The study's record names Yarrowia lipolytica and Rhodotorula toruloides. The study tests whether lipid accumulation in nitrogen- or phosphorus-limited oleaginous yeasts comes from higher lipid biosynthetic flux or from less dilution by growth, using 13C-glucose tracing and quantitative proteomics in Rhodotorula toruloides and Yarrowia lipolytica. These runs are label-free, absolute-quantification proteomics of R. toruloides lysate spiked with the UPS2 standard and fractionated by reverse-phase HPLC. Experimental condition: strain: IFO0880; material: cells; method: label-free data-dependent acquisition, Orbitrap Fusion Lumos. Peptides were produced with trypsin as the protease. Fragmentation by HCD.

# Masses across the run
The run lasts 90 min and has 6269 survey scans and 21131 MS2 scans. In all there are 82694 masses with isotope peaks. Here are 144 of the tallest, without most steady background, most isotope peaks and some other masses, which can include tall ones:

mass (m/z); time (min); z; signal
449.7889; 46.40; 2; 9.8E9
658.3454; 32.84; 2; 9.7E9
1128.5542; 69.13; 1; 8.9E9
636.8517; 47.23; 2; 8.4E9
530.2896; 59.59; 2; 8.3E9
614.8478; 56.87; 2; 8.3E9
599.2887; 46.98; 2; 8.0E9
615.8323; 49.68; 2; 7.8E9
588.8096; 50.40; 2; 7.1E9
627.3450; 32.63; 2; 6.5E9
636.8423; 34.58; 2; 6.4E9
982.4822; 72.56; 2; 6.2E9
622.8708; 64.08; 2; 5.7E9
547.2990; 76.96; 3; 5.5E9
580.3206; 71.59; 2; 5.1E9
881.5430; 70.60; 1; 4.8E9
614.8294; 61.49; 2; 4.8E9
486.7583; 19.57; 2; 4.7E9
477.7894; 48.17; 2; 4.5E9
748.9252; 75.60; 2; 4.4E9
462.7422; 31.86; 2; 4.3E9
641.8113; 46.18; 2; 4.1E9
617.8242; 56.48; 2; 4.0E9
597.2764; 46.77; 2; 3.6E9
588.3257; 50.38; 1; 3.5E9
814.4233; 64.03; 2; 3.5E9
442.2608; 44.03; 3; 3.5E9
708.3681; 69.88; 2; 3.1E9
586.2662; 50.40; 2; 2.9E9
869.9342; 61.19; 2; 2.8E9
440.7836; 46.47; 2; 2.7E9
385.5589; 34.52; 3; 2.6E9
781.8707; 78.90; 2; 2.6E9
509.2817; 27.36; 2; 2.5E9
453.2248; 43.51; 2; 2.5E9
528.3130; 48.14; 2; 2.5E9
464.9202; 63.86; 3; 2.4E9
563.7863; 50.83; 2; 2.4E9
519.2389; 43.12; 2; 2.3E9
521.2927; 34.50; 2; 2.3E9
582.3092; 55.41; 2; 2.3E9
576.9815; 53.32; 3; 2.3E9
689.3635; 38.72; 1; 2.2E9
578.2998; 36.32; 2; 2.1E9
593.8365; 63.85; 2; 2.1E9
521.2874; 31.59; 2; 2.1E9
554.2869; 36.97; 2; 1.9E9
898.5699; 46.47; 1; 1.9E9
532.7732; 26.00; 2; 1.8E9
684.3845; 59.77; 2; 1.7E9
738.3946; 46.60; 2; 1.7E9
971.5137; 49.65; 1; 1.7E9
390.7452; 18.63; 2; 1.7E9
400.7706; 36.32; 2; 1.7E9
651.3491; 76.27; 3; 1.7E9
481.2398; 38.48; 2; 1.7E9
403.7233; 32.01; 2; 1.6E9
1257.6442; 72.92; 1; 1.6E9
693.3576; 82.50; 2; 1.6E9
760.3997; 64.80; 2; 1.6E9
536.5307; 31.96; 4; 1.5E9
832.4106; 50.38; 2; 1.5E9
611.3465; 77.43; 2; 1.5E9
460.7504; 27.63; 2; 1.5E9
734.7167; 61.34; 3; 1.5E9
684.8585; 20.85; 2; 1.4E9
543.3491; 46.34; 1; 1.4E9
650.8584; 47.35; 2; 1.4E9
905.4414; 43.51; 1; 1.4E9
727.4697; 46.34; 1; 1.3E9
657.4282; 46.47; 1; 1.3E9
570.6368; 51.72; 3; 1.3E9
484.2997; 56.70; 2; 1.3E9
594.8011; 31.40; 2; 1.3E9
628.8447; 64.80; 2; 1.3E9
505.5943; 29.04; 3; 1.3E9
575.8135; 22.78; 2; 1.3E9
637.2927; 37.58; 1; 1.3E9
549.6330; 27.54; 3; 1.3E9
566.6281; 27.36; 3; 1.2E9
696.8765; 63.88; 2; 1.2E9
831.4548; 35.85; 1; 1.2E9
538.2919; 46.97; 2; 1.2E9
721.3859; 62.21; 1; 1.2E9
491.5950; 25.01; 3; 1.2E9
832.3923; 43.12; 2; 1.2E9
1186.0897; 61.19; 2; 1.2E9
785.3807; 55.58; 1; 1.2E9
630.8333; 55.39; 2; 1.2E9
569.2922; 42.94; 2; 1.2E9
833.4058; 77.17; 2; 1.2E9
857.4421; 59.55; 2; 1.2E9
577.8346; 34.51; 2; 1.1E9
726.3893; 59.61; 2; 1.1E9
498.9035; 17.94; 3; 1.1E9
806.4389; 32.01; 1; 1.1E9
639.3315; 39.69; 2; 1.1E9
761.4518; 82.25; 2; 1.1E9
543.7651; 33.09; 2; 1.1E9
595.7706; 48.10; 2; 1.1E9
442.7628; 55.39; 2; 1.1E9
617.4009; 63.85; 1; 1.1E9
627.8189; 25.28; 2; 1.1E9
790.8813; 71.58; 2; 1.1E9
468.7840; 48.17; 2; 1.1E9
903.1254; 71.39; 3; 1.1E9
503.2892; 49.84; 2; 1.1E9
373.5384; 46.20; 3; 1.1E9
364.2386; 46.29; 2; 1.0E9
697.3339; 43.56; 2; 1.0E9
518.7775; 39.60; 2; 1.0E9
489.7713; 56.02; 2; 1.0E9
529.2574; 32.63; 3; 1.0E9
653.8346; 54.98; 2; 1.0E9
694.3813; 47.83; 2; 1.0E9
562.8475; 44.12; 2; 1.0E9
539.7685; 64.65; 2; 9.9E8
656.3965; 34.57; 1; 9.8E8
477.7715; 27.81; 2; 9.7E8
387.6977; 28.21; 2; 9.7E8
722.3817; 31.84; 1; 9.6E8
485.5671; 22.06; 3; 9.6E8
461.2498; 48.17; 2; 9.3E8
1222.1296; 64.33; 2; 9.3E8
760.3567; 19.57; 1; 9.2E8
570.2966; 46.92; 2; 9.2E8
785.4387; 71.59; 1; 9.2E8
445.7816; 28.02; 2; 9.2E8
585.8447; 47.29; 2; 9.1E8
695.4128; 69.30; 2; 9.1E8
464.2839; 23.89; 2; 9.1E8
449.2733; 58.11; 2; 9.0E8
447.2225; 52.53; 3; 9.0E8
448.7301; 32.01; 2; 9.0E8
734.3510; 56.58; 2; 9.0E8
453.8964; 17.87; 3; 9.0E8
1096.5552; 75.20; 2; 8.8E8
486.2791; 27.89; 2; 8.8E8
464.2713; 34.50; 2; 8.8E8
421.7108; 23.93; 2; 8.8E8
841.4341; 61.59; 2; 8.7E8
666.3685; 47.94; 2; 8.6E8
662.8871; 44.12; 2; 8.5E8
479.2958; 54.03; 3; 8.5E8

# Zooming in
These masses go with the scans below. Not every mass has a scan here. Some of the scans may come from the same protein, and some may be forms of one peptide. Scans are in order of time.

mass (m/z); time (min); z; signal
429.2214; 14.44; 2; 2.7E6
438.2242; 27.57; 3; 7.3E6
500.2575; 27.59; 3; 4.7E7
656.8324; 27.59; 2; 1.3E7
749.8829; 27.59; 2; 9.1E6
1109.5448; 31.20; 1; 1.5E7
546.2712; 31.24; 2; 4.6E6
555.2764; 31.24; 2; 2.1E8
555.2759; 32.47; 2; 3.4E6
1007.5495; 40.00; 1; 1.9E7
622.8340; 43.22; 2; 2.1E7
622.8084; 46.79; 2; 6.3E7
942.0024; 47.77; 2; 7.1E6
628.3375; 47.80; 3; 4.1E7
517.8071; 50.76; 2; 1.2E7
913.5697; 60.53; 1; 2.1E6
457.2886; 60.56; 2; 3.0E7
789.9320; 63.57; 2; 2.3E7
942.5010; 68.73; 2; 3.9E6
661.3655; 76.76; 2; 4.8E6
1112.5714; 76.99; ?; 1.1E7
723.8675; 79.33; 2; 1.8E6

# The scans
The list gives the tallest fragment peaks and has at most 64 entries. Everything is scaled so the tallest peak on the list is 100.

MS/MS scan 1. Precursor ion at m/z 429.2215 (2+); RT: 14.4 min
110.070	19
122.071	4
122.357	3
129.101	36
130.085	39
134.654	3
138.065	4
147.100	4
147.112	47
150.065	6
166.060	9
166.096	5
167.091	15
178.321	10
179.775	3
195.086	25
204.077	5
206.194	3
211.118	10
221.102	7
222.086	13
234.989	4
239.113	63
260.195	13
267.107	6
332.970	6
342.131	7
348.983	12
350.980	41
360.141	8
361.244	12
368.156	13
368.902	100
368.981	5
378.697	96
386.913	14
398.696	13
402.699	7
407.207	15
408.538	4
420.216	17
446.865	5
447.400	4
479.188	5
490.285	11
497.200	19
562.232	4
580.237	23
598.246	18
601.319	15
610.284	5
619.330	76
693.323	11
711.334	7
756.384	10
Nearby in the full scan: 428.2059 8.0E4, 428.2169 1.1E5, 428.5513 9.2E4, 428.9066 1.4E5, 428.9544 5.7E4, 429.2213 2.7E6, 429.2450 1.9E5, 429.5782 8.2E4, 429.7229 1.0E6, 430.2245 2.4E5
Candidate: not identified

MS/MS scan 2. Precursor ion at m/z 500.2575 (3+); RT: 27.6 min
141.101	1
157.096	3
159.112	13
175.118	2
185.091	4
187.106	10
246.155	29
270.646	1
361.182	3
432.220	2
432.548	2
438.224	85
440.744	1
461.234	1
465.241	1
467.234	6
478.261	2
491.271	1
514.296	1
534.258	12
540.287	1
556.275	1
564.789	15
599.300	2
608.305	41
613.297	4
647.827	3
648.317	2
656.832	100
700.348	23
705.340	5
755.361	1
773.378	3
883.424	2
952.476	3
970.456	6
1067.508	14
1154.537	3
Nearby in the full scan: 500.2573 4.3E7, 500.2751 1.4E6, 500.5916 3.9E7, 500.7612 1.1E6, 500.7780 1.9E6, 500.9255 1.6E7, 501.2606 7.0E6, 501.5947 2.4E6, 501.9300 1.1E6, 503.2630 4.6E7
Candidate: VSPSQARPSLDDAR [0.99]
Peak assignments:
141.101	1	n/a
157.096	3	internal-SP-CO
159.112	13	a2
175.118	2	y1
185.091	4	internal-SP
187.106	10	b2
246.155	29	y2
270.646	1	n/a
361.182	3	y3
432.220	2	n/a
432.548	2	n/a
438.224	85	y12+++
440.744	1	n/a
461.234	1	n/a
465.241	1	y8++
467.234	6	y13+++
478.261	2	n/a
491.271	1	n/a
514.296	1	n/a
534.258	12	n/a
540.287	1	internal-PSQAR
556.275	1	y10-NH3++
564.789	15	y10++
599.300	2	y11-H2O++
608.305	41	y11++
613.297	4	n/a
647.827	3	y12-H2O++
648.317	2	y12-NH3++
656.832	100	y12++
700.348	23	y13++
705.340	5	n/a
755.361	1	y7-H2O
773.378	3	y7
883.424	2	n/a
952.476	3	n/a
970.456	6	n/a
1067.508	14	n/a
1154.537	3	n/a

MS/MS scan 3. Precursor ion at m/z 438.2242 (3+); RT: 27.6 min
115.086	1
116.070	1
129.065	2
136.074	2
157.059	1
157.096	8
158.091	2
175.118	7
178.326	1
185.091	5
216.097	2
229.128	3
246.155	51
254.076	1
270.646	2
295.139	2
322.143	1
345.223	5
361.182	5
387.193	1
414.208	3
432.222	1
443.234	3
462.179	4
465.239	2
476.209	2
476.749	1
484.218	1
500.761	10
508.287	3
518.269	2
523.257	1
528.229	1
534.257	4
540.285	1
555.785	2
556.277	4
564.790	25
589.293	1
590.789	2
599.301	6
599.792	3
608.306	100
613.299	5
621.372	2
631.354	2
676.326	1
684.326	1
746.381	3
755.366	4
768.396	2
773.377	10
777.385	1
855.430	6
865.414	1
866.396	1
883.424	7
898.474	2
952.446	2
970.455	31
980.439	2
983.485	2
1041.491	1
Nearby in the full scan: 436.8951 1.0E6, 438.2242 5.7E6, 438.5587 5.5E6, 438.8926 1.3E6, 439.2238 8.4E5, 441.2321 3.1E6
Against scan 2, the neutral mass is about 186.10 Da lighter. The two peak together, so the shorter may have broken off the longer in the ion source. Recurring here: that scan's y1, y2, y3, y7, y8++, y10++ and y11++.
Candidate: PSQARPSLDDAR [0.99]
Peak assignments:
115.086	1	n/a
116.070	1	n/a
129.065	2	n/a
136.074	2	n/a
157.059	1	n/a
157.096	8	a2
158.091	2	y1-NH3
175.118	7	y1
178.326	1	n/a
185.091	5	b2
216.097	2	internal-SQ
229.128	3	y2-NH3
246.155	51	y2
254.076	1	n/a
270.646	2	b5++
295.139	2	b3-H2O
322.143	1	n/a
345.223	5	n/a
361.182	5	y3
387.193	1	y7++
414.208	3	n/a
432.222	1	p-H2O+++
443.234	3	internal-SQAR
462.179	4	n/a
465.239	2	y8++
476.209	2	y4
476.749	1	b9++
484.218	1	n/a
500.761	10	y9++
508.287	3	n/a
518.269	2	n/a
523.257	1	b5-NH3
528.229	1	internal-PSLDD
534.257	4	b10++
540.285	1	b5
555.785	2	y10-H2O++
556.277	4	y10-NH3++
564.790	25	y10++
589.293	1	y5
590.789	2	n/a
599.301	6	y11-H2O++
599.792	3	y11-NH3++
608.306	100	y11++
613.299	5	n/a
621.372	2	n/a
631.354	2	n/a
676.326	1	y6
684.326	1	n/a
746.381	3	n/a
755.366	4	y7-H2O
768.396	2	n/a
773.377	10	y7
777.385	1	n/a
855.430	6	n/a
865.414	1	n/a
866.396	1	n/a
883.424	7	n/a
898.474	2	n/a
952.446	2	n/a
970.455	31	n/a
980.439	2	n/a
983.485	2	y9-NH3
1041.491	1	n/a

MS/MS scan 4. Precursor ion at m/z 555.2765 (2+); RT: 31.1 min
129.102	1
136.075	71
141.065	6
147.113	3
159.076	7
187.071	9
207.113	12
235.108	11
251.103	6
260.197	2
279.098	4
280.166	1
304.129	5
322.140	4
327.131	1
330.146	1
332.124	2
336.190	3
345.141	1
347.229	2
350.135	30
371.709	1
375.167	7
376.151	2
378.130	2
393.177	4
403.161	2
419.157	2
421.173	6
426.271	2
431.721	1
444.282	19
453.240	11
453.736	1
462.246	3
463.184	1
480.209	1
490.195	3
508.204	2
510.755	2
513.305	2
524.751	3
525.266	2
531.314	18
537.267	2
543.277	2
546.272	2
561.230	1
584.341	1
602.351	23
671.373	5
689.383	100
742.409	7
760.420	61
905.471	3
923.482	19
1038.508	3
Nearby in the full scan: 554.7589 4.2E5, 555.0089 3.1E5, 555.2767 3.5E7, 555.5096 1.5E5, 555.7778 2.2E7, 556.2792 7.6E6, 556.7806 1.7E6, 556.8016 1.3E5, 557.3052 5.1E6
Candidate: ADYASASPSLK [0.99]
Peak assignments:
129.102	1	y1-H2O
136.075	71	immonium Y
141.065	6	n/a
147.113	3	y1
159.076	7	a2
187.071	9	b2
207.113	12	internal-YA-CO
235.108	11	internal-YA
251.103	6	internal-DY-CO
260.197	2	y2
279.098	4	internal-DY
280.166	1	n/a
304.129	5	n/a
322.140	4	a3
327.131	1	n/a
330.146	1	n/a
332.124	2	b3-H2O
336.190	3	y7-H2O++
345.141	1	n/a
347.229	2	y3
350.135	30	b3
371.709	1	y8-H2O++
375.167	7	n/a
376.151	2	n/a
378.130	2	n/a
393.177	4	a4
403.161	2	b4-H2O
419.157	2	n/a
421.173	6	b4
426.271	2	y4-H2O
431.721	1	n/a
444.282	19	y4
453.240	11	y9-H2O++
453.736	1	y9-NH3++
462.246	3	y9++
463.184	1	n/a
480.209	1	a5
490.195	3	b5-H2O
508.204	2	b5
510.755	2	y10-H2O++
513.305	2	y5-H2O
524.751	3	n/a
525.266	2	n/a
531.314	18	y5
537.267	2	n/a
543.277	2	n/a
546.272	2	p-H2O++
561.230	1	b6-H2O
584.341	1	y6-H2O
602.351	23	y6
671.373	5	y7-H2O
689.383	100	y7
742.409	7	y8-H2O
760.420	61	y8
905.471	3	y9-H2O
923.482	19	y9
1038.508	3	y10

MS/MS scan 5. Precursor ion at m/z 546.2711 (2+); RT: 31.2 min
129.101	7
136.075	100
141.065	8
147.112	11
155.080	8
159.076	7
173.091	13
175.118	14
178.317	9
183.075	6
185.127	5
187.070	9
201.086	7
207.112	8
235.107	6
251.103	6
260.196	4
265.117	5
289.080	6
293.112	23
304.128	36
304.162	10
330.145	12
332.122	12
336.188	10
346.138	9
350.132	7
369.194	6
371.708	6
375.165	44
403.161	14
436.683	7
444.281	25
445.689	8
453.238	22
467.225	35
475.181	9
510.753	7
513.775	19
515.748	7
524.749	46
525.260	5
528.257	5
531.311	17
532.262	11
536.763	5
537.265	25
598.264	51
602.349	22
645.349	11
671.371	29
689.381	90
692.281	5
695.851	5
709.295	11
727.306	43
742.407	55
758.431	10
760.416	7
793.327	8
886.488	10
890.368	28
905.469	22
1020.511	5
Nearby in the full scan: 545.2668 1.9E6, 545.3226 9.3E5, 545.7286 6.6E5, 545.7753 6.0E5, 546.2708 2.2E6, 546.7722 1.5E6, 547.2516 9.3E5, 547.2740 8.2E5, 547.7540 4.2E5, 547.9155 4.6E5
Relative to scan 4, the neutral mass is about 18.01 Da lighter. Recurring here: scan 4's b2, b3, y1, y2, y4, y5 and y6. Moved by the same mass, divided by the ion's charge: scan 4's y7 to 671.371, y8 to 742.407, y9 to 905.469, y9++ to 453.238.
Candidate: ADYAS[Dehydrated]ASPSLK [0.55]; something unlisted [0.45]
Peak assignments:
129.101	7	y1-H2O
136.075	100	immonium Y
141.065	8	internal-AS[Dehydrated]
147.112	11	y1
155.080	8	n/a
159.076	7	a2
173.091	13	n/a
175.118	14	n/a
178.317	9	n/a
183.075	6	n/a
185.127	5	n/a
187.070	9	b2
201.086	7	n/a
207.112	8	internal-YA-CO
235.107	6	internal-YA
251.103	6	n/a
260.196	4	y2
265.117	5	n/a
289.080	6	n/a
293.112	23	n/a
304.128	36	internal-YAS[Dehydrated]
304.162	10	n/a
330.145	12	n/a
332.122	12	b3-H2O
336.188	10	y7++
346.138	9	n/a
350.132	7	b3
369.194	6	n/a
371.708	6	y8++
375.165	44	internal-YAS[Dehydrated]A
403.161	14	b4-H2O
436.683	7	n/a
444.281	25	y4
445.689	8	n/a
453.238	22	y9++
467.225	35	n/a
475.181	9	n/a
510.753	7	y10++
513.775	19	n/a
515.748	7	n/a
524.749	46	n/a
525.260	5	n/a
528.257	5	n/a
531.311	17	y5
532.262	11	n/a
536.763	5	n/a
537.265	25	p-H2O++
598.264	51	n/a
602.349	22	y6
645.349	11	n/a
671.371	29	y7
689.381	90	n/a
692.281	5	n/a
695.851	5	n/a
709.295	11	n/a
727.306	43	b8-H2O
742.407	55	y8
758.431	10	n/a
760.416	7	n/a
793.327	8	n/a
886.488	10	n/a
890.368	28	n/a
905.469	22	y9
1020.511	5	n/a

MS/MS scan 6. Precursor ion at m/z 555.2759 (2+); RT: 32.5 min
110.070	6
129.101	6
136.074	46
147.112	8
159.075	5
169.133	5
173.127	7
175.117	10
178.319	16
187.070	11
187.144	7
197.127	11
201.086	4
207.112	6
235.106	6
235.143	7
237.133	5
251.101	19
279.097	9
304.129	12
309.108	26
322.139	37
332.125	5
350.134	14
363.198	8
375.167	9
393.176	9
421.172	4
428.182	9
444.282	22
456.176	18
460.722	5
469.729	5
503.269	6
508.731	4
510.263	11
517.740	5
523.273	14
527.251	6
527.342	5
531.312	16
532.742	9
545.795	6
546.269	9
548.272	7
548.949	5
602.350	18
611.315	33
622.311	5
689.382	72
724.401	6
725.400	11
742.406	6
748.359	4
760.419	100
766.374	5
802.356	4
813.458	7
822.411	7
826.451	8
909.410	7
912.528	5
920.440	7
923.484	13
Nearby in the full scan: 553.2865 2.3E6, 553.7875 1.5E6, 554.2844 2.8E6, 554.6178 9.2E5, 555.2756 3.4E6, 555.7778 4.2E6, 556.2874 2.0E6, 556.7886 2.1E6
The same precursor as scan 4. The peaks in common include scan 4's b4, y1, y4, y5, y6, y7, y8 and y9.
Candidate: ADYASASPSLK [0.99]
Peak assignments:
110.070	6	n/a
129.101	6	y1-H2O
136.074	46	immonium Y
147.112	8	y1
159.075	5	a2
169.133	5	n/a
173.127	7	n/a
175.117	10	n/a
178.319	16	n/a
187.070	11	b2
187.144	7	n/a
197.127	11	n/a
201.086	4	n/a
207.112	6	internal-YA-CO
235.106	6	internal-YA
235.143	7	n/a
237.133	5	n/a
251.101	19	internal-DY-CO
279.097	9	internal-DY
304.129	12	n/a
309.108	26	n/a
322.139	37	a3
332.125	5	b3-H2O
350.134	14	b3
363.198	8	n/a
375.167	9	n/a
393.176	9	a4
421.172	4	b4
428.182	9	n/a
444.282	22	y4
456.176	18	n/a
460.722	5	n/a
469.729	5	n/a
503.269	6	n/a
508.731	4	n/a
510.263	11	n/a
517.740	5	n/a
523.273	14	n/a
527.251	6	n/a
527.342	5	n/a
531.312	16	y5
532.742	9	n/a
545.795	6	n/a
546.269	9	p-H2O++
548.272	7	n/a
548.949	5	n/a
602.350	18	y6
611.315	33	n/a
622.311	5	n/a
689.382	72	y7
724.401	6	n/a
725.400	11	n/a
742.406	6	y8-H2O
748.359	4	n/a
760.419	100	y8
766.374	5	n/a
802.356	4	n/a
813.458	7	n/a
822.411	7	n/a
826.451	8	n/a
909.410	7	n/a
912.528	5	n/a
920.440	7	n/a
923.484	13	y9

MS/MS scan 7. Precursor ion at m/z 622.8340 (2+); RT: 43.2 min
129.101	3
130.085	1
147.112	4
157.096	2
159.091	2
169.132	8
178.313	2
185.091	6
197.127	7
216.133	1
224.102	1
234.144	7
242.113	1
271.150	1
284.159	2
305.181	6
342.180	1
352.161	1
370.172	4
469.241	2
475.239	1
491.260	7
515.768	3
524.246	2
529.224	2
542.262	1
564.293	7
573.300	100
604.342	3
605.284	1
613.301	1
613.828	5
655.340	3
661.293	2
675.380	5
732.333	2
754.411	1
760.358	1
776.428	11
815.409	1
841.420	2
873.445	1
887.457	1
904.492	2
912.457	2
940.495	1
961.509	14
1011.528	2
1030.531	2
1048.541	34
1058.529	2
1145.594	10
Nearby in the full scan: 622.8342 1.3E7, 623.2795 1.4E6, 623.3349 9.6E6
Candidate: VPSGQTALWASK [0.99]
Peak assignments:
129.101	3	y1-H2O
130.085	1	y1-NH3
147.112	4	y1
157.096	2	internal-PS-CO
159.091	2	immonium W
169.132	8	a2
178.313	2	n/a
185.091	6	internal-PS
197.127	7	b2
216.133	1	y2-H2O
224.102	1	internal-PSG-H2O
234.144	7	y2
242.113	1	internal-PSG
271.150	1	n/a
284.159	2	b3
305.181	6	y3
342.180	1	n/a
352.161	1	n/a
370.172	4	internal-PSGQ
469.241	2	b5
475.239	1	n/a
491.260	7	y4
515.768	3	y10-H2O++
524.246	2	n/a
529.224	2	n/a
542.262	1	n/a
564.293	7	y11-H2O++
573.300	100	y11++
604.342	3	y5
605.284	1	n/a
613.301	1	n/a
613.828	5	p-H2O++
655.340	3	n/a
661.293	2	n/a
675.380	5	y6
732.333	2	n/a
754.411	1	b8
760.358	1	n/a
776.428	11	y7
815.409	1	n/a
841.420	2	n/a
873.445	1	n/a
887.457	1	y8-NH3
904.492	2	y8
912.457	2	n/a
940.495	1	b9
961.509	14	y9
1011.528	2	b10
1030.531	2	y10-H2O
1048.541	34	y10
1058.529	2	n/a
1145.594	10	y11

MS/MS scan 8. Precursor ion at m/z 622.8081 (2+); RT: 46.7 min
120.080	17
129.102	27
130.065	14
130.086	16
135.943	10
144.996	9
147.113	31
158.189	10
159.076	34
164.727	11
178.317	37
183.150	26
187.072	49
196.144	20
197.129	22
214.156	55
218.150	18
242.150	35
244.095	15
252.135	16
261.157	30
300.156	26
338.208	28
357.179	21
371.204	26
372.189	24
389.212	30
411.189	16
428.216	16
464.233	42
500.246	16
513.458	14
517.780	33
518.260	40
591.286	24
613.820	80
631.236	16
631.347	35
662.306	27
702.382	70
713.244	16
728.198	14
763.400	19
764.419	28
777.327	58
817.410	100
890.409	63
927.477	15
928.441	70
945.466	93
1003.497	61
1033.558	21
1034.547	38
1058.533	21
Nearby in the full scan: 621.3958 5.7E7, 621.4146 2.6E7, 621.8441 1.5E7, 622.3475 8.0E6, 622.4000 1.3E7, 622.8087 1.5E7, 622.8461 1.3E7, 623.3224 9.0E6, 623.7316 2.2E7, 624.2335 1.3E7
Candidate: DAIQDALEQNK [0.99]
Peak assignments:
120.080	17	n/a
129.102	27	y1-H2O
130.065	14	n/a
130.086	16	y1-NH3
135.943	10	n/a
144.996	9	n/a
147.113	31	y1
158.189	10	n/a
159.076	34	a2
164.727	11	n/a
178.317	37	n/a
183.150	26	n/a
187.072	49	b2
196.144	20	n/a
197.129	22	n/a
214.156	55	internal-IQ-CO
218.150	18	n/a
242.150	35	internal-IQ
244.095	15	internal-QD
252.135	16	n/a
261.157	30	y2
300.156	26	b3
338.208	28	n/a
357.179	21	internal-IQD
371.204	26	y3-H2O
372.189	24	y3-NH3
389.212	30	y3
411.189	16	b4-NH3
428.216	16	b4
464.233	42	y8-H2O++
500.246	16	y4-H2O
513.458	14	n/a
517.780	33	n/a
518.260	40	y4
591.286	24	n/a
613.820	80	n/a
631.236	16	n/a
631.347	35	y5
662.306	27	n/a
702.382	70	y6
713.244	16	n/a
728.198	14	n/a
763.400	19	n/a
764.419	28	n/a
777.327	58	n/a
817.410	100	y7
890.409	63	n/a
927.477	15	n/a
928.441	70	y8-NH3
945.466	93	y8
1003.497	61	n/a
1033.558	21	n/a
1034.547	38	n/a
1058.533	21	y9

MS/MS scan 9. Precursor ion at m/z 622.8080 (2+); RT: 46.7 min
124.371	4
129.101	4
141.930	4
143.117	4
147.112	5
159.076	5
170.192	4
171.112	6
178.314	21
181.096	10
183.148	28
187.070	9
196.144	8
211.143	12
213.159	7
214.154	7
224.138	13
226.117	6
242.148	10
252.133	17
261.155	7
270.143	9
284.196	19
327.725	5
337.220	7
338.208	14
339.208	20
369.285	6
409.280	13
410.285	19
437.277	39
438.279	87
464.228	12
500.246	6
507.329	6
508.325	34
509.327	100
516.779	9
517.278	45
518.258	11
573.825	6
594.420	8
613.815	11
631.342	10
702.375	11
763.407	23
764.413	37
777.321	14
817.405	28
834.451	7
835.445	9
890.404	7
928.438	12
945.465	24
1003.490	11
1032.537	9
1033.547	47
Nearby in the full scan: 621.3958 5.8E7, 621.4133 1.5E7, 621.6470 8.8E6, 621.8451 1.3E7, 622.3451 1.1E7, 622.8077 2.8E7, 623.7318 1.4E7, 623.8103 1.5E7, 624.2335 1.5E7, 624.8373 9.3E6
Same precursor as scan 8 and at about the same time. Recurring here: scan 8's b2, y1, y2, y4, y5, y6, y7 and y8.
Candidate: DAIQDALEQNK [0.99]
Peak assignments:
124.371	4	n/a
129.101	4	y1-H2O
141.930	4	n/a
143.117	4	n/a
147.112	5	y1
159.076	5	a2
170.192	4	n/a
171.112	6	n/a
178.314	21	n/a
181.096	10	n/a
183.148	28	n/a
187.070	9	b2
196.144	8	n/a
211.143	12	n/a
213.159	7	n/a
214.154	7	n/a
224.138	13	n/a
226.117	6	n/a
242.148	10	n/a
252.133	17	n/a
261.155	7	y2
270.143	9	n/a
284.196	19	n/a
327.725	5	n/a
337.220	7	n/a
338.208	14	n/a
339.208	20	n/a
369.285	6	n/a
409.280	13	n/a
410.285	19	n/a
437.277	39	n/a
438.279	87	n/a
464.228	12	y8-H2O++
500.246	6	y4-H2O
507.329	6	n/a
508.325	34	n/a
509.327	100	n/a
516.779	9	n/a
517.278	45	n/a
518.258	11	y4
573.825	6	n/a
594.420	8	n/a
613.815	11	p-H2O++
631.342	10	y5
702.375	11	y6
763.407	23	n/a
764.413	37	n/a
777.321	14	n/a
817.405	28	y7
834.451	7	n/a
835.445	9	n/a
890.404	7	n/a
928.438	12	y8-NH3
945.465	24	y8
1003.490	11	n/a
1032.537	9	n/a
1033.547	47	n/a

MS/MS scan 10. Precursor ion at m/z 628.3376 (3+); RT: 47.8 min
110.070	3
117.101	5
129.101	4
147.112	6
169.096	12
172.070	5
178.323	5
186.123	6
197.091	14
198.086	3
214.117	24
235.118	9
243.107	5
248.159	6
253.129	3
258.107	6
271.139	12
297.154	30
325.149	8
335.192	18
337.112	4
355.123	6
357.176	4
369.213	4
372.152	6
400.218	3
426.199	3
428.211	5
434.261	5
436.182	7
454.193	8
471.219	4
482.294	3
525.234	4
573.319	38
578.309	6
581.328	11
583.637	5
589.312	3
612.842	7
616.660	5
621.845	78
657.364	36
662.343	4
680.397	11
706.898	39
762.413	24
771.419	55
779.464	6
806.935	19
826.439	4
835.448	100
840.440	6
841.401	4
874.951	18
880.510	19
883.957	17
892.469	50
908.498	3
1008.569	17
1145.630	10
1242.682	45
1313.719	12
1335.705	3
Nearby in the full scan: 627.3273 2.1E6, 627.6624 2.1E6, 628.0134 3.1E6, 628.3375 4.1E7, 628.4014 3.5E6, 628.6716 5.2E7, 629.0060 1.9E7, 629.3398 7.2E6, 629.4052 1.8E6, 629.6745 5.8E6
Candidate: VNGAEVAPHQTVVFVSTK [0.99]
Peak assignments:
110.070	3	immonium H
117.101	5	n/a
129.101	4	y1-H2O
147.112	6	y1
169.096	12	internal-AP
172.070	5	internal-NG
178.323	5	n/a
186.123	6	a2
197.091	14	b2-NH3
198.086	3	n/a
214.117	24	b2
235.118	9	internal-PH
243.107	5	internal-NGA
248.159	6	y2
253.129	3	b3-H2O
258.107	6	internal-GAE
271.139	12	b3
297.154	30	n/a
325.149	8	b4-NH3
335.192	18	y3
337.112	4	n/a
355.123	6	n/a
357.176	4	internal-GAEV
369.213	4	n/a
372.152	6	internal-NGAE
400.218	3	n/a
426.199	3	n/a
428.211	5	n/a
434.261	5	y4
436.182	7	n/a
454.193	8	b5-NH3
471.219	4	b5
482.294	3	n/a
525.234	4	n/a
573.319	38	y10++
578.309	6	n/a
581.328	11	y5
583.637	5	n/a
589.312	3	n/a
612.842	7	y11-H2O++
616.660	5	n/a
621.845	78	y11++
657.364	36	y12++
662.343	4	n/a
680.397	11	y6
706.898	39	y13++
762.413	24	y14-H2O++
771.419	55	y14++
779.464	6	y7
806.935	19	y15++
826.439	4	y16-H2O++
835.448	100	y16++
840.440	6	n/a
841.401	4	n/a
874.951	18	n/a
880.510	19	y8
883.957	17	y17-NH3++
892.469	50	y17++
908.498	3	n/a
1008.569	17	y9
1145.630	10	y10
1242.682	45	y11
1313.719	12	y12
1335.705	3	n/a

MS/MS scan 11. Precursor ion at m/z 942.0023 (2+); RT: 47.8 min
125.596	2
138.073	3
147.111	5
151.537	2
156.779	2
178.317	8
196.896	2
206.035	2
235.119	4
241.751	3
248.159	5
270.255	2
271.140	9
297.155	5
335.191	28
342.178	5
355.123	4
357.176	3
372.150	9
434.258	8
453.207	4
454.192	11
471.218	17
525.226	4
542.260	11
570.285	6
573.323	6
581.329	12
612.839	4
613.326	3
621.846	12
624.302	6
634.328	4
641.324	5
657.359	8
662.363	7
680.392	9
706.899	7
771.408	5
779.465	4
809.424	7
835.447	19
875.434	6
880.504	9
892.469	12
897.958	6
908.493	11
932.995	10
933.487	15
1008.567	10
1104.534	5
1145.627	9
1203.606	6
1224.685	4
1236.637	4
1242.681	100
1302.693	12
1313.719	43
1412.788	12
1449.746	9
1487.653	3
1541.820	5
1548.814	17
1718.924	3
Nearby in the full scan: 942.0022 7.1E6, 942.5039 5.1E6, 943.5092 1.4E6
Same neutral mass as scan 10, at another charge and at about the same time. Shared peaks include scan 10's y11, y11++, y12, y12++, y13++, y14++, y16++ and y17++.
Candidate: VNGAEVAPHQTVVFVSTK [0.99]
Peak assignments:
125.596	2	n/a
138.073	3	n/a
147.111	5	y1
151.537	2	n/a
156.779	2	n/a
178.317	8	n/a
196.896	2	n/a
206.035	2	n/a
235.119	4	internal-PH
241.751	3	n/a
248.159	5	y2
270.255	2	n/a
271.140	9	b3
297.155	5	n/a
335.191	28	y3
342.178	5	b4
355.123	4	n/a
357.176	3	internal-GAEV
372.150	9	internal-NGAE
434.258	8	y4
453.207	4	b5-H2O
454.192	11	b5-NH3
471.218	17	b5
525.226	4	n/a
542.260	11	n/a
570.285	6	b6
573.323	6	y10++
581.329	12	y5
612.839	4	y11-H2O++
613.326	3	y11-NH3++
621.846	12	y11++
624.302	6	b7-NH3
634.328	4	n/a
641.324	5	b7
657.359	8	y12++
662.363	7	internal-PHQTVV
680.392	9	y6
706.899	7	y13++
771.408	5	y14++
779.465	4	y7
809.424	7	b16-H2O++
835.447	19	y16++
875.434	6	b9
880.504	9	y8
892.469	12	y17++
897.958	6	n/a
908.493	11	n/a
932.995	10	p-H2O++
933.487	15	p-NH3++
1008.567	10	y9
1104.534	5	b11
1145.627	9	y10
1203.606	6	b12
1224.685	4	y11-H2O
1236.637	4	n/a
1242.681	100	y11
1302.693	12	b13
1313.719	43	y12
1412.788	12	y13
1449.746	9	b14
1487.653	3	n/a
1541.820	5	y14
1548.814	17	b15
1718.924	3	n/a

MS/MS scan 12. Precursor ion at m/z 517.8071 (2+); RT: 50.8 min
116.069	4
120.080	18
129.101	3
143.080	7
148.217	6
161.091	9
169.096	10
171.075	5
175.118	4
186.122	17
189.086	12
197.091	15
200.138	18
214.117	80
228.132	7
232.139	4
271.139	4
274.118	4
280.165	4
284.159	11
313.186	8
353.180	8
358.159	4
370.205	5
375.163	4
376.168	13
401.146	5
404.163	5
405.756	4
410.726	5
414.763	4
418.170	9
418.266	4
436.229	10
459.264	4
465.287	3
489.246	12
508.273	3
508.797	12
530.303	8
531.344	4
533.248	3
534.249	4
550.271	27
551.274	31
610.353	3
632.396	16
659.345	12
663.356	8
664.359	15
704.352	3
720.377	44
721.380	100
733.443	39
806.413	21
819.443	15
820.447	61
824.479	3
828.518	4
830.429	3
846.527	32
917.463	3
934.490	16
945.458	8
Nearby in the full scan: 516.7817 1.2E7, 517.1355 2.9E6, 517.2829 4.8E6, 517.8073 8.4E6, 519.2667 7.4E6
Candidate: STLTTISALK [0.99]
Peak assignments:
116.069	4	n/a
120.080	18	n/a
129.101	3	y1-H2O
143.080	7	n/a
148.217	6	n/a
161.091	9	a2
169.096	10	n/a
171.075	5	b2-H2O
175.118	4	n/a
186.122	17	n/a
189.086	12	b2
197.091	15	n/a
200.138	18	n/a
214.117	80	n/a
228.132	7	n/a
232.139	4	n/a
271.139	4	n/a
274.118	4	n/a
280.165	4	n/a
284.159	11	b3-H2O
313.186	8	n/a
353.180	8	n/a
358.159	4	n/a
370.205	5	n/a
375.163	4	n/a
376.168	13	n/a
401.146	5	n/a
404.163	5	n/a
405.756	4	n/a
410.726	5	n/a
414.763	4	y8-H2O++
418.170	9	n/a
418.266	4	y4
436.229	10	n/a
459.264	4	n/a
465.287	3	y9-H2O++
489.246	12	n/a
508.273	3	n/a
508.797	12	p-H2O++
530.303	8	n/a
531.344	4	y5
533.248	3	n/a
534.249	4	n/a
550.271	27	n/a
551.274	31	n/a
610.353	3	n/a
632.396	16	y6
659.345	12	n/a
663.356	8	n/a
664.359	15	n/a
704.352	3	n/a
720.377	44	n/a
721.380	100	n/a
733.443	39	y7
806.413	21	n/a
819.443	15	n/a
820.447	61	n/a
824.479	3	n/a
828.518	4	y8-H2O
830.429	3	n/a
846.527	32	y8
917.463	3	n/a
934.490	16	n/a
945.458	8	n/a

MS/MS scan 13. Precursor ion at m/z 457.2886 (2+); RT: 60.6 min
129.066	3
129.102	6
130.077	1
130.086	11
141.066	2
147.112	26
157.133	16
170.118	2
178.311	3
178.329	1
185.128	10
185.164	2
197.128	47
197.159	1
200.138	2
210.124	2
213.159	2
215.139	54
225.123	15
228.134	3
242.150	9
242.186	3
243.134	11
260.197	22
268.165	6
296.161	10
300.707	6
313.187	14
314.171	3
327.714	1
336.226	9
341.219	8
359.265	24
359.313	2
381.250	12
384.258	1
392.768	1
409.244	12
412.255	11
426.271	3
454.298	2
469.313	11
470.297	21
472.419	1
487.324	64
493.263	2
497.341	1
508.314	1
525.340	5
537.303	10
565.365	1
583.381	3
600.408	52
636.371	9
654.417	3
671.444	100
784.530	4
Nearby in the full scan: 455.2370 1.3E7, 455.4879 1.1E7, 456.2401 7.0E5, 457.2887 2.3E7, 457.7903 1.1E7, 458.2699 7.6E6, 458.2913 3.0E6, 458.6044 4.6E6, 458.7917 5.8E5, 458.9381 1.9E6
Candidate: ELALQVLK [0.99]
Peak assignments:
129.066	3	n/a
129.102	6	y1-H2O
130.077	1	n/a
130.086	11	y1-NH3
141.066	2	n/a
147.112	26	y1
157.133	16	internal-LA-CO
170.118	2	n/a
178.311	3	n/a
178.329	1	n/a
185.128	10	internal-LA
185.164	2	internal-VL-CO
197.128	47	n/a
197.159	1	n/a
200.138	2	internal-QV-CO
210.124	2	n/a
213.159	2	internal-VL
215.139	54	a2
225.123	15	b2-H2O
228.134	3	internal-QV
242.150	9	internal-LQ
242.186	3	y2-H2O
243.134	11	b2
260.197	22	y2
268.165	6	n/a
296.161	10	b3-H2O
300.707	6	y5++
313.187	14	internal-ALQ
314.171	3	b3
327.714	1	y6-NH3++
336.226	9	y6++
341.219	8	internal-LQV
359.265	24	y3
359.313	2	n/a
381.250	12	n/a
384.258	1	y7-NH3++
392.768	1	y7++
409.244	12	b4-H2O
412.255	11	internal-ALQV
426.271	3	internal-LALQ
454.298	2	n/a
469.313	11	y4-H2O
470.297	21	y4-NH3
472.419	1	n/a
487.324	64	y4
493.263	2	n/a
497.341	1	n/a
508.314	1	n/a
525.340	5	n/a
537.303	10	b5-H2O
565.365	1	n/a
583.381	3	y5-NH3
600.408	52	y5
636.371	9	b6-H2O
654.417	3	y6-NH3
671.444	100	y6
784.530	4	y7

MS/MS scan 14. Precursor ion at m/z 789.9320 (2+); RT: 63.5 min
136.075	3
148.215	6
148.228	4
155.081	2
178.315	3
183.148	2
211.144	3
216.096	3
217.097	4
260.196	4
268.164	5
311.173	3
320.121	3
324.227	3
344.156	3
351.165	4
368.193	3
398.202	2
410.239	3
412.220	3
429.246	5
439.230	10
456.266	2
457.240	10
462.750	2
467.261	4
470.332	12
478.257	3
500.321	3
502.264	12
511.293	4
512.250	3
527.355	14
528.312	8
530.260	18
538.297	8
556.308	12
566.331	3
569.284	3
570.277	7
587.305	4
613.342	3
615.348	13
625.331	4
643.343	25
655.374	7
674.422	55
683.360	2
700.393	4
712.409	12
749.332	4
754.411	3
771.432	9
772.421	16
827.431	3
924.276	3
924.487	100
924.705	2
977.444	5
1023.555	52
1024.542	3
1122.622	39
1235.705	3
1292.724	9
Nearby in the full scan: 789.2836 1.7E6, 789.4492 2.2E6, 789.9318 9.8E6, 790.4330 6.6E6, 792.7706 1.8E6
Candidate: GASAGLVVPDVGVAGGPR [0.99]
Peak assignments:
136.075	3	n/a
148.215	6	n/a
148.228	4	n/a
155.081	2	internal-GP
178.315	3	n/a
183.148	2	n/a
211.144	3	n/a
216.096	3	b3
217.097	4	n/a
260.196	4	n/a
268.164	5	n/a
311.173	3	n/a
320.121	3	n/a
324.227	3	n/a
344.156	3	b5
351.165	4	n/a
368.193	3	n/a
398.202	2	n/a
410.239	3	n/a
412.220	3	n/a
429.246	5	a6
439.230	10	b6-H2O
456.266	2	n/a
457.240	10	b6
462.750	2	y10++
467.261	4	n/a
470.332	12	n/a
478.257	3	n/a
500.321	3	n/a
502.264	12	n/a
511.293	4	n/a
512.250	3	n/a
527.355	14	n/a
528.312	8	a7
530.260	18	n/a
538.297	8	b7-H2O
556.308	12	b7
566.331	3	n/a
569.284	3	n/a
570.277	7	n/a
587.305	4	n/a
613.342	3	y7
615.348	13	n/a
625.331	4	n/a
643.343	25	n/a
655.374	7	b8
674.422	55	n/a
683.360	2	n/a
700.393	4	n/a
712.409	12	y8
749.332	4	n/a
754.411	3	n/a
771.432	9	n/a
772.421	16	n/a
827.431	3	y9
924.276	3	n/a
924.487	100	y10
924.705	2	n/a
977.444	5	n/a
1023.555	52	b12
1024.542	3	n/a
1122.622	39	b13
1235.705	3	y13
1292.724	9	y14

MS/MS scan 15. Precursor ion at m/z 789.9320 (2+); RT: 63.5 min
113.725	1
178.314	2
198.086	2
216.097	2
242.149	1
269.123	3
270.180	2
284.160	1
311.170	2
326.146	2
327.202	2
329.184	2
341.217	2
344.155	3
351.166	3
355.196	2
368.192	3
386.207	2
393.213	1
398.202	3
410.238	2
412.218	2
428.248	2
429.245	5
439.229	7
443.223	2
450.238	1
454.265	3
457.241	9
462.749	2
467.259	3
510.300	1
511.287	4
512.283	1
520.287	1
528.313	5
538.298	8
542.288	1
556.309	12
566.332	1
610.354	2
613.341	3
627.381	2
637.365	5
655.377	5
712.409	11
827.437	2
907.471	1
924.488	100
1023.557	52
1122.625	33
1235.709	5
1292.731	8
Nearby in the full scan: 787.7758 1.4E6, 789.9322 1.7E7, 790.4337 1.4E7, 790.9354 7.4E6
The same precursor as scan 14 and at about the same time. The peaks in common include scan 14's b13, y7, y8, y9, y10, y10++, y13 and y14.
Candidate: GASAGLVVPDVGVAGGPR [0.99]
Peak assignments:
113.725	1	n/a
178.314	2	n/a
198.086	2	b3-H2O
216.097	2	b3
242.149	1	internal-AGL
269.123	3	b4-H2O
270.180	2	internal-GLV
284.160	1	n/a
311.170	2	n/a
326.146	2	b5-H2O
327.202	2	internal-VGVA
329.184	2	internal-SAGL
341.217	2	internal-AGLV
344.155	3	b5
351.166	3	n/a
355.196	2	n/a
368.192	3	n/a
386.207	2	n/a
393.213	1	n/a
398.202	3	n/a
410.238	2	n/a
412.218	2	n/a
428.248	2	n/a
429.245	5	a6
439.229	7	b6-H2O
443.223	2	n/a
450.238	1	n/a
454.265	3	n/a
457.241	9	b6
462.749	2	y10++
467.259	3	n/a
510.300	1	n/a
511.287	4	n/a
512.283	1	y11++
520.287	1	n/a
528.313	5	a7
538.298	8	b7-H2O
542.288	1	n/a
556.309	12	b7
566.332	1	n/a
610.354	2	n/a
613.341	3	y7
627.381	2	a8
637.365	5	b8-H2O
655.377	5	b8
712.409	11	y8
827.437	2	y9
907.471	1	y10-NH3
924.488	100	y10
1023.557	52	n/a
1122.625	33	b13
1235.709	5	y13
1292.731	8	y14

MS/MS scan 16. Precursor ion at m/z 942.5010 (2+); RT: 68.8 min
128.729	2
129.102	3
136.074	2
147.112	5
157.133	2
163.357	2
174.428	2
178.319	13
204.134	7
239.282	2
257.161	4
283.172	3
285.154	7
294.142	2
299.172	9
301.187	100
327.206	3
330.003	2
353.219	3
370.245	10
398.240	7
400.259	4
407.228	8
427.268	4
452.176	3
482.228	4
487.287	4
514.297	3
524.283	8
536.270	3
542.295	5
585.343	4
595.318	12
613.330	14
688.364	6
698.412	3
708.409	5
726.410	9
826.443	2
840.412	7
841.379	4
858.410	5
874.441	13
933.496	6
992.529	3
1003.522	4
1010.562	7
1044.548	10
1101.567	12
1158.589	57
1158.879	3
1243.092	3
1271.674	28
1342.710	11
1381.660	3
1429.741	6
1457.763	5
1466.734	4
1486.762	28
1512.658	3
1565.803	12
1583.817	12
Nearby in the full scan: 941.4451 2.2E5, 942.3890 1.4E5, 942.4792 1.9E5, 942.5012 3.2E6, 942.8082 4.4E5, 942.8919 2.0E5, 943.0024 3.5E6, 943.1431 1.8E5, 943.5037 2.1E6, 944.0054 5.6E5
Candidate: LAGGVGSAIGGGIWSNSVPGK [0.99]
Peak assignments:
128.729	2	n/a
129.102	3	y1-H2O
136.074	2	n/a
147.112	5	y1
157.133	2	a2
163.357	2	n/a
174.428	2	n/a
178.319	13	n/a
204.134	7	y2
239.282	2	n/a
257.161	4	n/a
283.172	3	n/a
285.154	7	internal-AGGV
294.142	2	n/a
299.172	9	b4
301.187	100	y3
327.206	3	n/a
330.003	2	n/a
353.219	3	n/a
370.245	10	a5
398.240	7	b5
400.259	4	y4
407.228	8	n/a
427.268	4	n/a
452.176	3	n/a
482.228	4	n/a
487.287	4	y5
514.297	3	a7
524.283	8	b7-H2O
536.270	3	n/a
542.295	5	b7
585.343	4	n/a
595.318	12	b8-H2O
613.330	14	b8
688.364	6	y7
698.412	3	n/a
708.409	5	b9-H2O
726.410	9	b9
826.443	2	n/a
840.412	7	n/a
841.379	4	n/a
858.410	5	n/a
874.441	13	y8
933.496	6	p-H2O++
992.529	3	n/a
1003.522	4	n/a
1010.562	7	b13
1044.548	10	y10
1101.567	12	y11
1158.589	57	y12
1158.879	3	n/a
1243.092	3	n/a
1271.674	28	y13
1342.710	11	y14
1381.660	3	n/a
1429.741	6	y15
1457.763	5	n/a
1466.734	4	b17-H2O
1486.762	28	y16
1512.658	3	n/a
1565.803	12	b18-H2O
1583.817	12	b18

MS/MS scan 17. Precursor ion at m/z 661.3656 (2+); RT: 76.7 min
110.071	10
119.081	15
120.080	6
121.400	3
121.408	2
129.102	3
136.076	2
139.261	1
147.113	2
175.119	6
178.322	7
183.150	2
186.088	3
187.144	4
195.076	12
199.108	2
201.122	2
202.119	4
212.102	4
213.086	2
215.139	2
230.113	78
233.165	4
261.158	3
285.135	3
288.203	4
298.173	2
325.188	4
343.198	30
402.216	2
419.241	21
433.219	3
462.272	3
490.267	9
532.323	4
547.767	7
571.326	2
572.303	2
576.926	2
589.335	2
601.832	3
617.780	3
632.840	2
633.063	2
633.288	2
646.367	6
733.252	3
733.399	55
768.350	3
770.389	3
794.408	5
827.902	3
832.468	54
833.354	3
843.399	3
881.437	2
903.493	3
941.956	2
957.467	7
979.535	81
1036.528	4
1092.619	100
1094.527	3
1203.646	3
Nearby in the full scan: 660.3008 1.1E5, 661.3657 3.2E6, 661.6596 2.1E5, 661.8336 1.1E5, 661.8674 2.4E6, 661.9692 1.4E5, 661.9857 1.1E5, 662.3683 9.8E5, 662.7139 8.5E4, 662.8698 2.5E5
Candidate: TQLFVSNLPFR [0.99]
Peak assignments:
110.071	10	n/a
119.081	15	n/a
120.080	6	immonium F
121.400	3	n/a
121.408	2	n/a
129.102	3	n/a
136.076	2	n/a
139.261	1	n/a
147.113	2	n/a
175.119	6	y1
178.322	7	n/a
183.150	2	n/a
186.088	3	n/a
187.144	4	n/a
195.076	12	n/a
199.108	2	n/a
201.122	2	n/a
202.119	4	a2
212.102	4	b2-H2O
213.086	2	b2-NH3
215.139	2	n/a
230.113	78	b2
233.165	4	internal-LF-CO
261.158	3	internal-LF
285.135	3	n/a
288.203	4	n/a
298.173	2	n/a
325.188	4	b3-H2O
343.198	30	b3
402.216	2	y3-NH3
419.241	21	y3
433.219	3	n/a
462.272	3	a4
490.267	9	b4
532.323	4	y4
547.767	7	n/a
571.326	2	b5-H2O
572.303	2	b5-NH3
576.926	2	n/a
589.335	2	b5
601.832	3	y10-H2O++
617.780	3	n/a
632.840	2	n/a
633.063	2	n/a
633.288	2	n/a
646.367	6	y5
733.252	3	n/a
733.399	55	y6
768.350	3	n/a
770.389	3	n/a
794.408	5	n/a
827.902	3	n/a
832.468	54	y7
833.354	3	n/a
843.399	3	n/a
881.437	2	n/a
903.493	3	b8
941.956	2	n/a
957.467	7	n/a
979.535	81	y8
1036.528	4	n/a
1092.619	100	y9
1094.527	3	n/a
1203.646	3	y10-NH3

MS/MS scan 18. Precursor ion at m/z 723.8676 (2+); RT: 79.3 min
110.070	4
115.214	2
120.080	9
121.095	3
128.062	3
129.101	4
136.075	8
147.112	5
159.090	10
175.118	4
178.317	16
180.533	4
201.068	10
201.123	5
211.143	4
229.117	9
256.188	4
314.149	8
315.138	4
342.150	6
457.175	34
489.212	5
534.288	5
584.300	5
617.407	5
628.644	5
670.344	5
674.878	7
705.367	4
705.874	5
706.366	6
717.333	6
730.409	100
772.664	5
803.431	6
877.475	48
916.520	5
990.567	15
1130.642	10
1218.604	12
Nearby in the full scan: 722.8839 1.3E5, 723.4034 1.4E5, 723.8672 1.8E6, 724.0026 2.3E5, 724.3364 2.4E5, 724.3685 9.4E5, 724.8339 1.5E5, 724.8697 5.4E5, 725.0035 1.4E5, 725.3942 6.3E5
Candidate: LDC[Nethylmaleimide]LFPVTSQAK [0.99]
Peak assignments:
110.070	4	n/a
115.214	2	n/a
120.080	9	immonium F
121.095	3	n/a
128.062	3	n/a
129.101	4	y1-H2O
136.075	8	n/a
147.112	5	y1
159.090	10	n/a
175.118	4	n/a
178.317	16	n/a
180.533	4	n/a
201.068	10	n/a
201.123	5	a2
211.143	4	n/a
229.117	9	b2
256.188	4	n/a
314.149	8	n/a
315.138	4	n/a
342.150	6	internal-C[Nethylmaleimide]L
457.175	34	b3
489.212	5	internal-C[Nethylmaleimide]LF
534.288	5	y5
584.300	5	internal-PVTSQA
617.407	5	n/a
628.644	5	n/a
670.344	5	n/a
674.878	7	n/a
705.367	4	n/a
705.874	5	n/a
706.366	6	n/a
717.333	6	b5
730.409	100	y7
772.664	5	n/a
803.431	6	n/a
877.475	48	y8
916.520	5	n/a
990.567	15	y9
1130.642	10	n/a
1218.604	12	y10

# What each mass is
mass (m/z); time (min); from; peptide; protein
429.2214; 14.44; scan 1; not assigned; -
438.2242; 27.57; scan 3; PSQARPSLDDAR; BY PROTMAP: gi|342319977|gb|EGU11922.1| putative Telomere maintenance protein [Rhodotorula glutinis ATCC 204091] (A0A0K3CJQ7)
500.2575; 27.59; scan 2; VSPSQARPSLDDAR; BY PROTMAP: gi|342319977|gb|EGU11922.1| putative Telomere maintenance protein [Rhodotorula glutinis ATCC 204091] (A0A0K3CJQ7)
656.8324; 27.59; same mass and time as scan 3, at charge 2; PSQARPSLDDAR; BY PROTMAP: gi|342319977|gb|EGU11922.1| putative Telomere maintenance protein [Rhodotorula glutinis ATCC 204091] (A0A0K3CJQ7)
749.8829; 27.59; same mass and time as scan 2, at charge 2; VSPSQARPSLDDAR; BY PROTMAP: gi|342319977|gb|EGU11922.1| putative Telomere maintenance protein [Rhodotorula glutinis ATCC 204091] (A0A0K3CJQ7)
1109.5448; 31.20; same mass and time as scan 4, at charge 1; ADYASASPSLK; BY PROTMAP: gi|472587049|gb|EMS24548.1| MFS transporter, siderochrome-iron transporter [Rhodosporidium toruloides NP11] gi|647394766|emb|CDR36000.1| RHTO0S01e11980g1_1 [Rhodosporidium toruloides] (A0A0K3C6P7)
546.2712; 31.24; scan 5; ADYAS[Dehydrated]ASPSLK (uncertain); BY PROTMAP: gi|472587049|gb|EMS24548.1| MFS transporter, siderochrome-iron transporter [Rhodosporidium toruloides NP11] gi|647394766|emb|CDR36000.1| RHTO0S01e11980g1_1 [Rhodosporidium toruloides] (A0A0K3C6P7), if the peptide is right
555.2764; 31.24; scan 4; ADYASASPSLK; BY PROTMAP: gi|472587049|gb|EMS24548.1| MFS transporter, siderochrome-iron transporter [Rhodosporidium toruloides NP11] gi|647394766|emb|CDR36000.1| RHTO0S01e11980g1_1 [Rhodosporidium toruloides] (A0A0K3C6P7)
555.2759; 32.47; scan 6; ADYASASPSLK; BY PROTMAP: gi|472587049|gb|EMS24548.1| MFS transporter, siderochrome-iron transporter [Rhodosporidium toruloides NP11] gi|647394766|emb|CDR36000.1| RHTO0S01e11980g1_1 [Rhodosporidium toruloides] (A0A0K3C6P7)
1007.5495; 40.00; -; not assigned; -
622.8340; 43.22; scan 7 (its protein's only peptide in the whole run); VPSGQTALWASK; Mannosyltransferase (A0A0K3C8B8) (rests on one peptide)
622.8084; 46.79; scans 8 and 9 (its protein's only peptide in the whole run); DAIQDALEQNK; BY PROTMAP: gi|472587554|gb|EMS25050.1| optic atrophy 3-like family protein [Rhodosporidium toruloides NP11] gi|647398602|emb|CDR42649.1| RHTO0S07e02564g1_1 [Rhodosporidium toruloides] (A0A0K3CKT2) (rests on one peptide)
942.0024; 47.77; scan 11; VNGAEVAPHQTVVFVSTK; RNA helicase (A0A0K3C806)
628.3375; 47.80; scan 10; VNGAEVAPHQTVVFVSTK; RNA helicase (A0A0K3C806)
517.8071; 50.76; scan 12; STLTTISALK; BY PROTMAP: gi|472587049|gb|EMS24548.1| MFS transporter, siderochrome-iron transporter [Rhodosporidium toruloides NP11] gi|647394766|emb|CDR36000.1| RHTO0S01e11980g1_1 [Rhodosporidium toruloides] (A0A0K3C6P7)
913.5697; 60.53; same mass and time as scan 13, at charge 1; ELALQVLK; RNA helicase (A0A0K3C806)
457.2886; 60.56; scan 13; ELALQVLK; RNA helicase (A0A0K3C806)
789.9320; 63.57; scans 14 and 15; GASAGLVVPDVGVAGGPR; BY PROTMAP: gi|342319977|gb|EGU11922.1| putative Telomere maintenance protein [Rhodotorula glutinis ATCC 204091] (A0A0K3CJQ7)
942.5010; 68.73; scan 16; LAGGVGSAIGGGIWSNSVPGK; BY PROTMAP: gi|472587049|gb|EMS24548.1| MFS transporter, siderochrome-iron transporter [Rhodosporidium toruloides NP11] gi|647394766|emb|CDR36000.1| RHTO0S01e11980g1_1 [Rhodosporidium toruloides] (A0A0K3C6P7)
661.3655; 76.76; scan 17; TQLFVSNLPFR; BY PROTMAP: gi|342319977|gb|EGU11922.1| putative Telomere maintenance protein [Rhodotorula glutinis ATCC 204091] (A0A0K3CJQ7)
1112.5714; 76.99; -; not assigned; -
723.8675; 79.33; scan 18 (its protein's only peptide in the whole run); LDC[Nethylmaleimide]LFPVTSQAK; FGENESH: predicted gene_11.262 protein (A0A0K3CN61) (rests on one peptide)

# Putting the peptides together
- Scans 2, 3, 14, 15 and 17: 4 peptides of BY PROTMAP: gi|342319977|gb|EGU11922.1| putative Telomere maintenance protein [Rhodotorula glutinis ATCC 204091] (FGENESH: predicted gene_9.99, A0A0K3CJQ7). These scans cover residues 60-70, 872-885 and 999-1016 of its 1050 residues.
- Scans 4, 6, 12 and 16: 3 peptides of BY PROTMAP: gi|472587049|gb|EMS24548.1| MFS transporter, siderochrome-iron transporter [Rhodosporidium toruloides NP11] gi|647394766|emb|CDR36000.1| RHTO0S01e11980g1_1 [Rhodosporidium toruloides] (FGENESH: predicted gene_2.369, A0A0K3C6P7). These scans cover residues 20-30, 99-108 and 490-510 of its 601 residues. Scan 5 may belong here too.
- Scans 10, 11 and 13: 2 peptides of RNA helicase (FGENESH: predicted gene_2.18, A0A0K3C806). These scans cover residues 187-194 and 423-440 of its 1021 residues.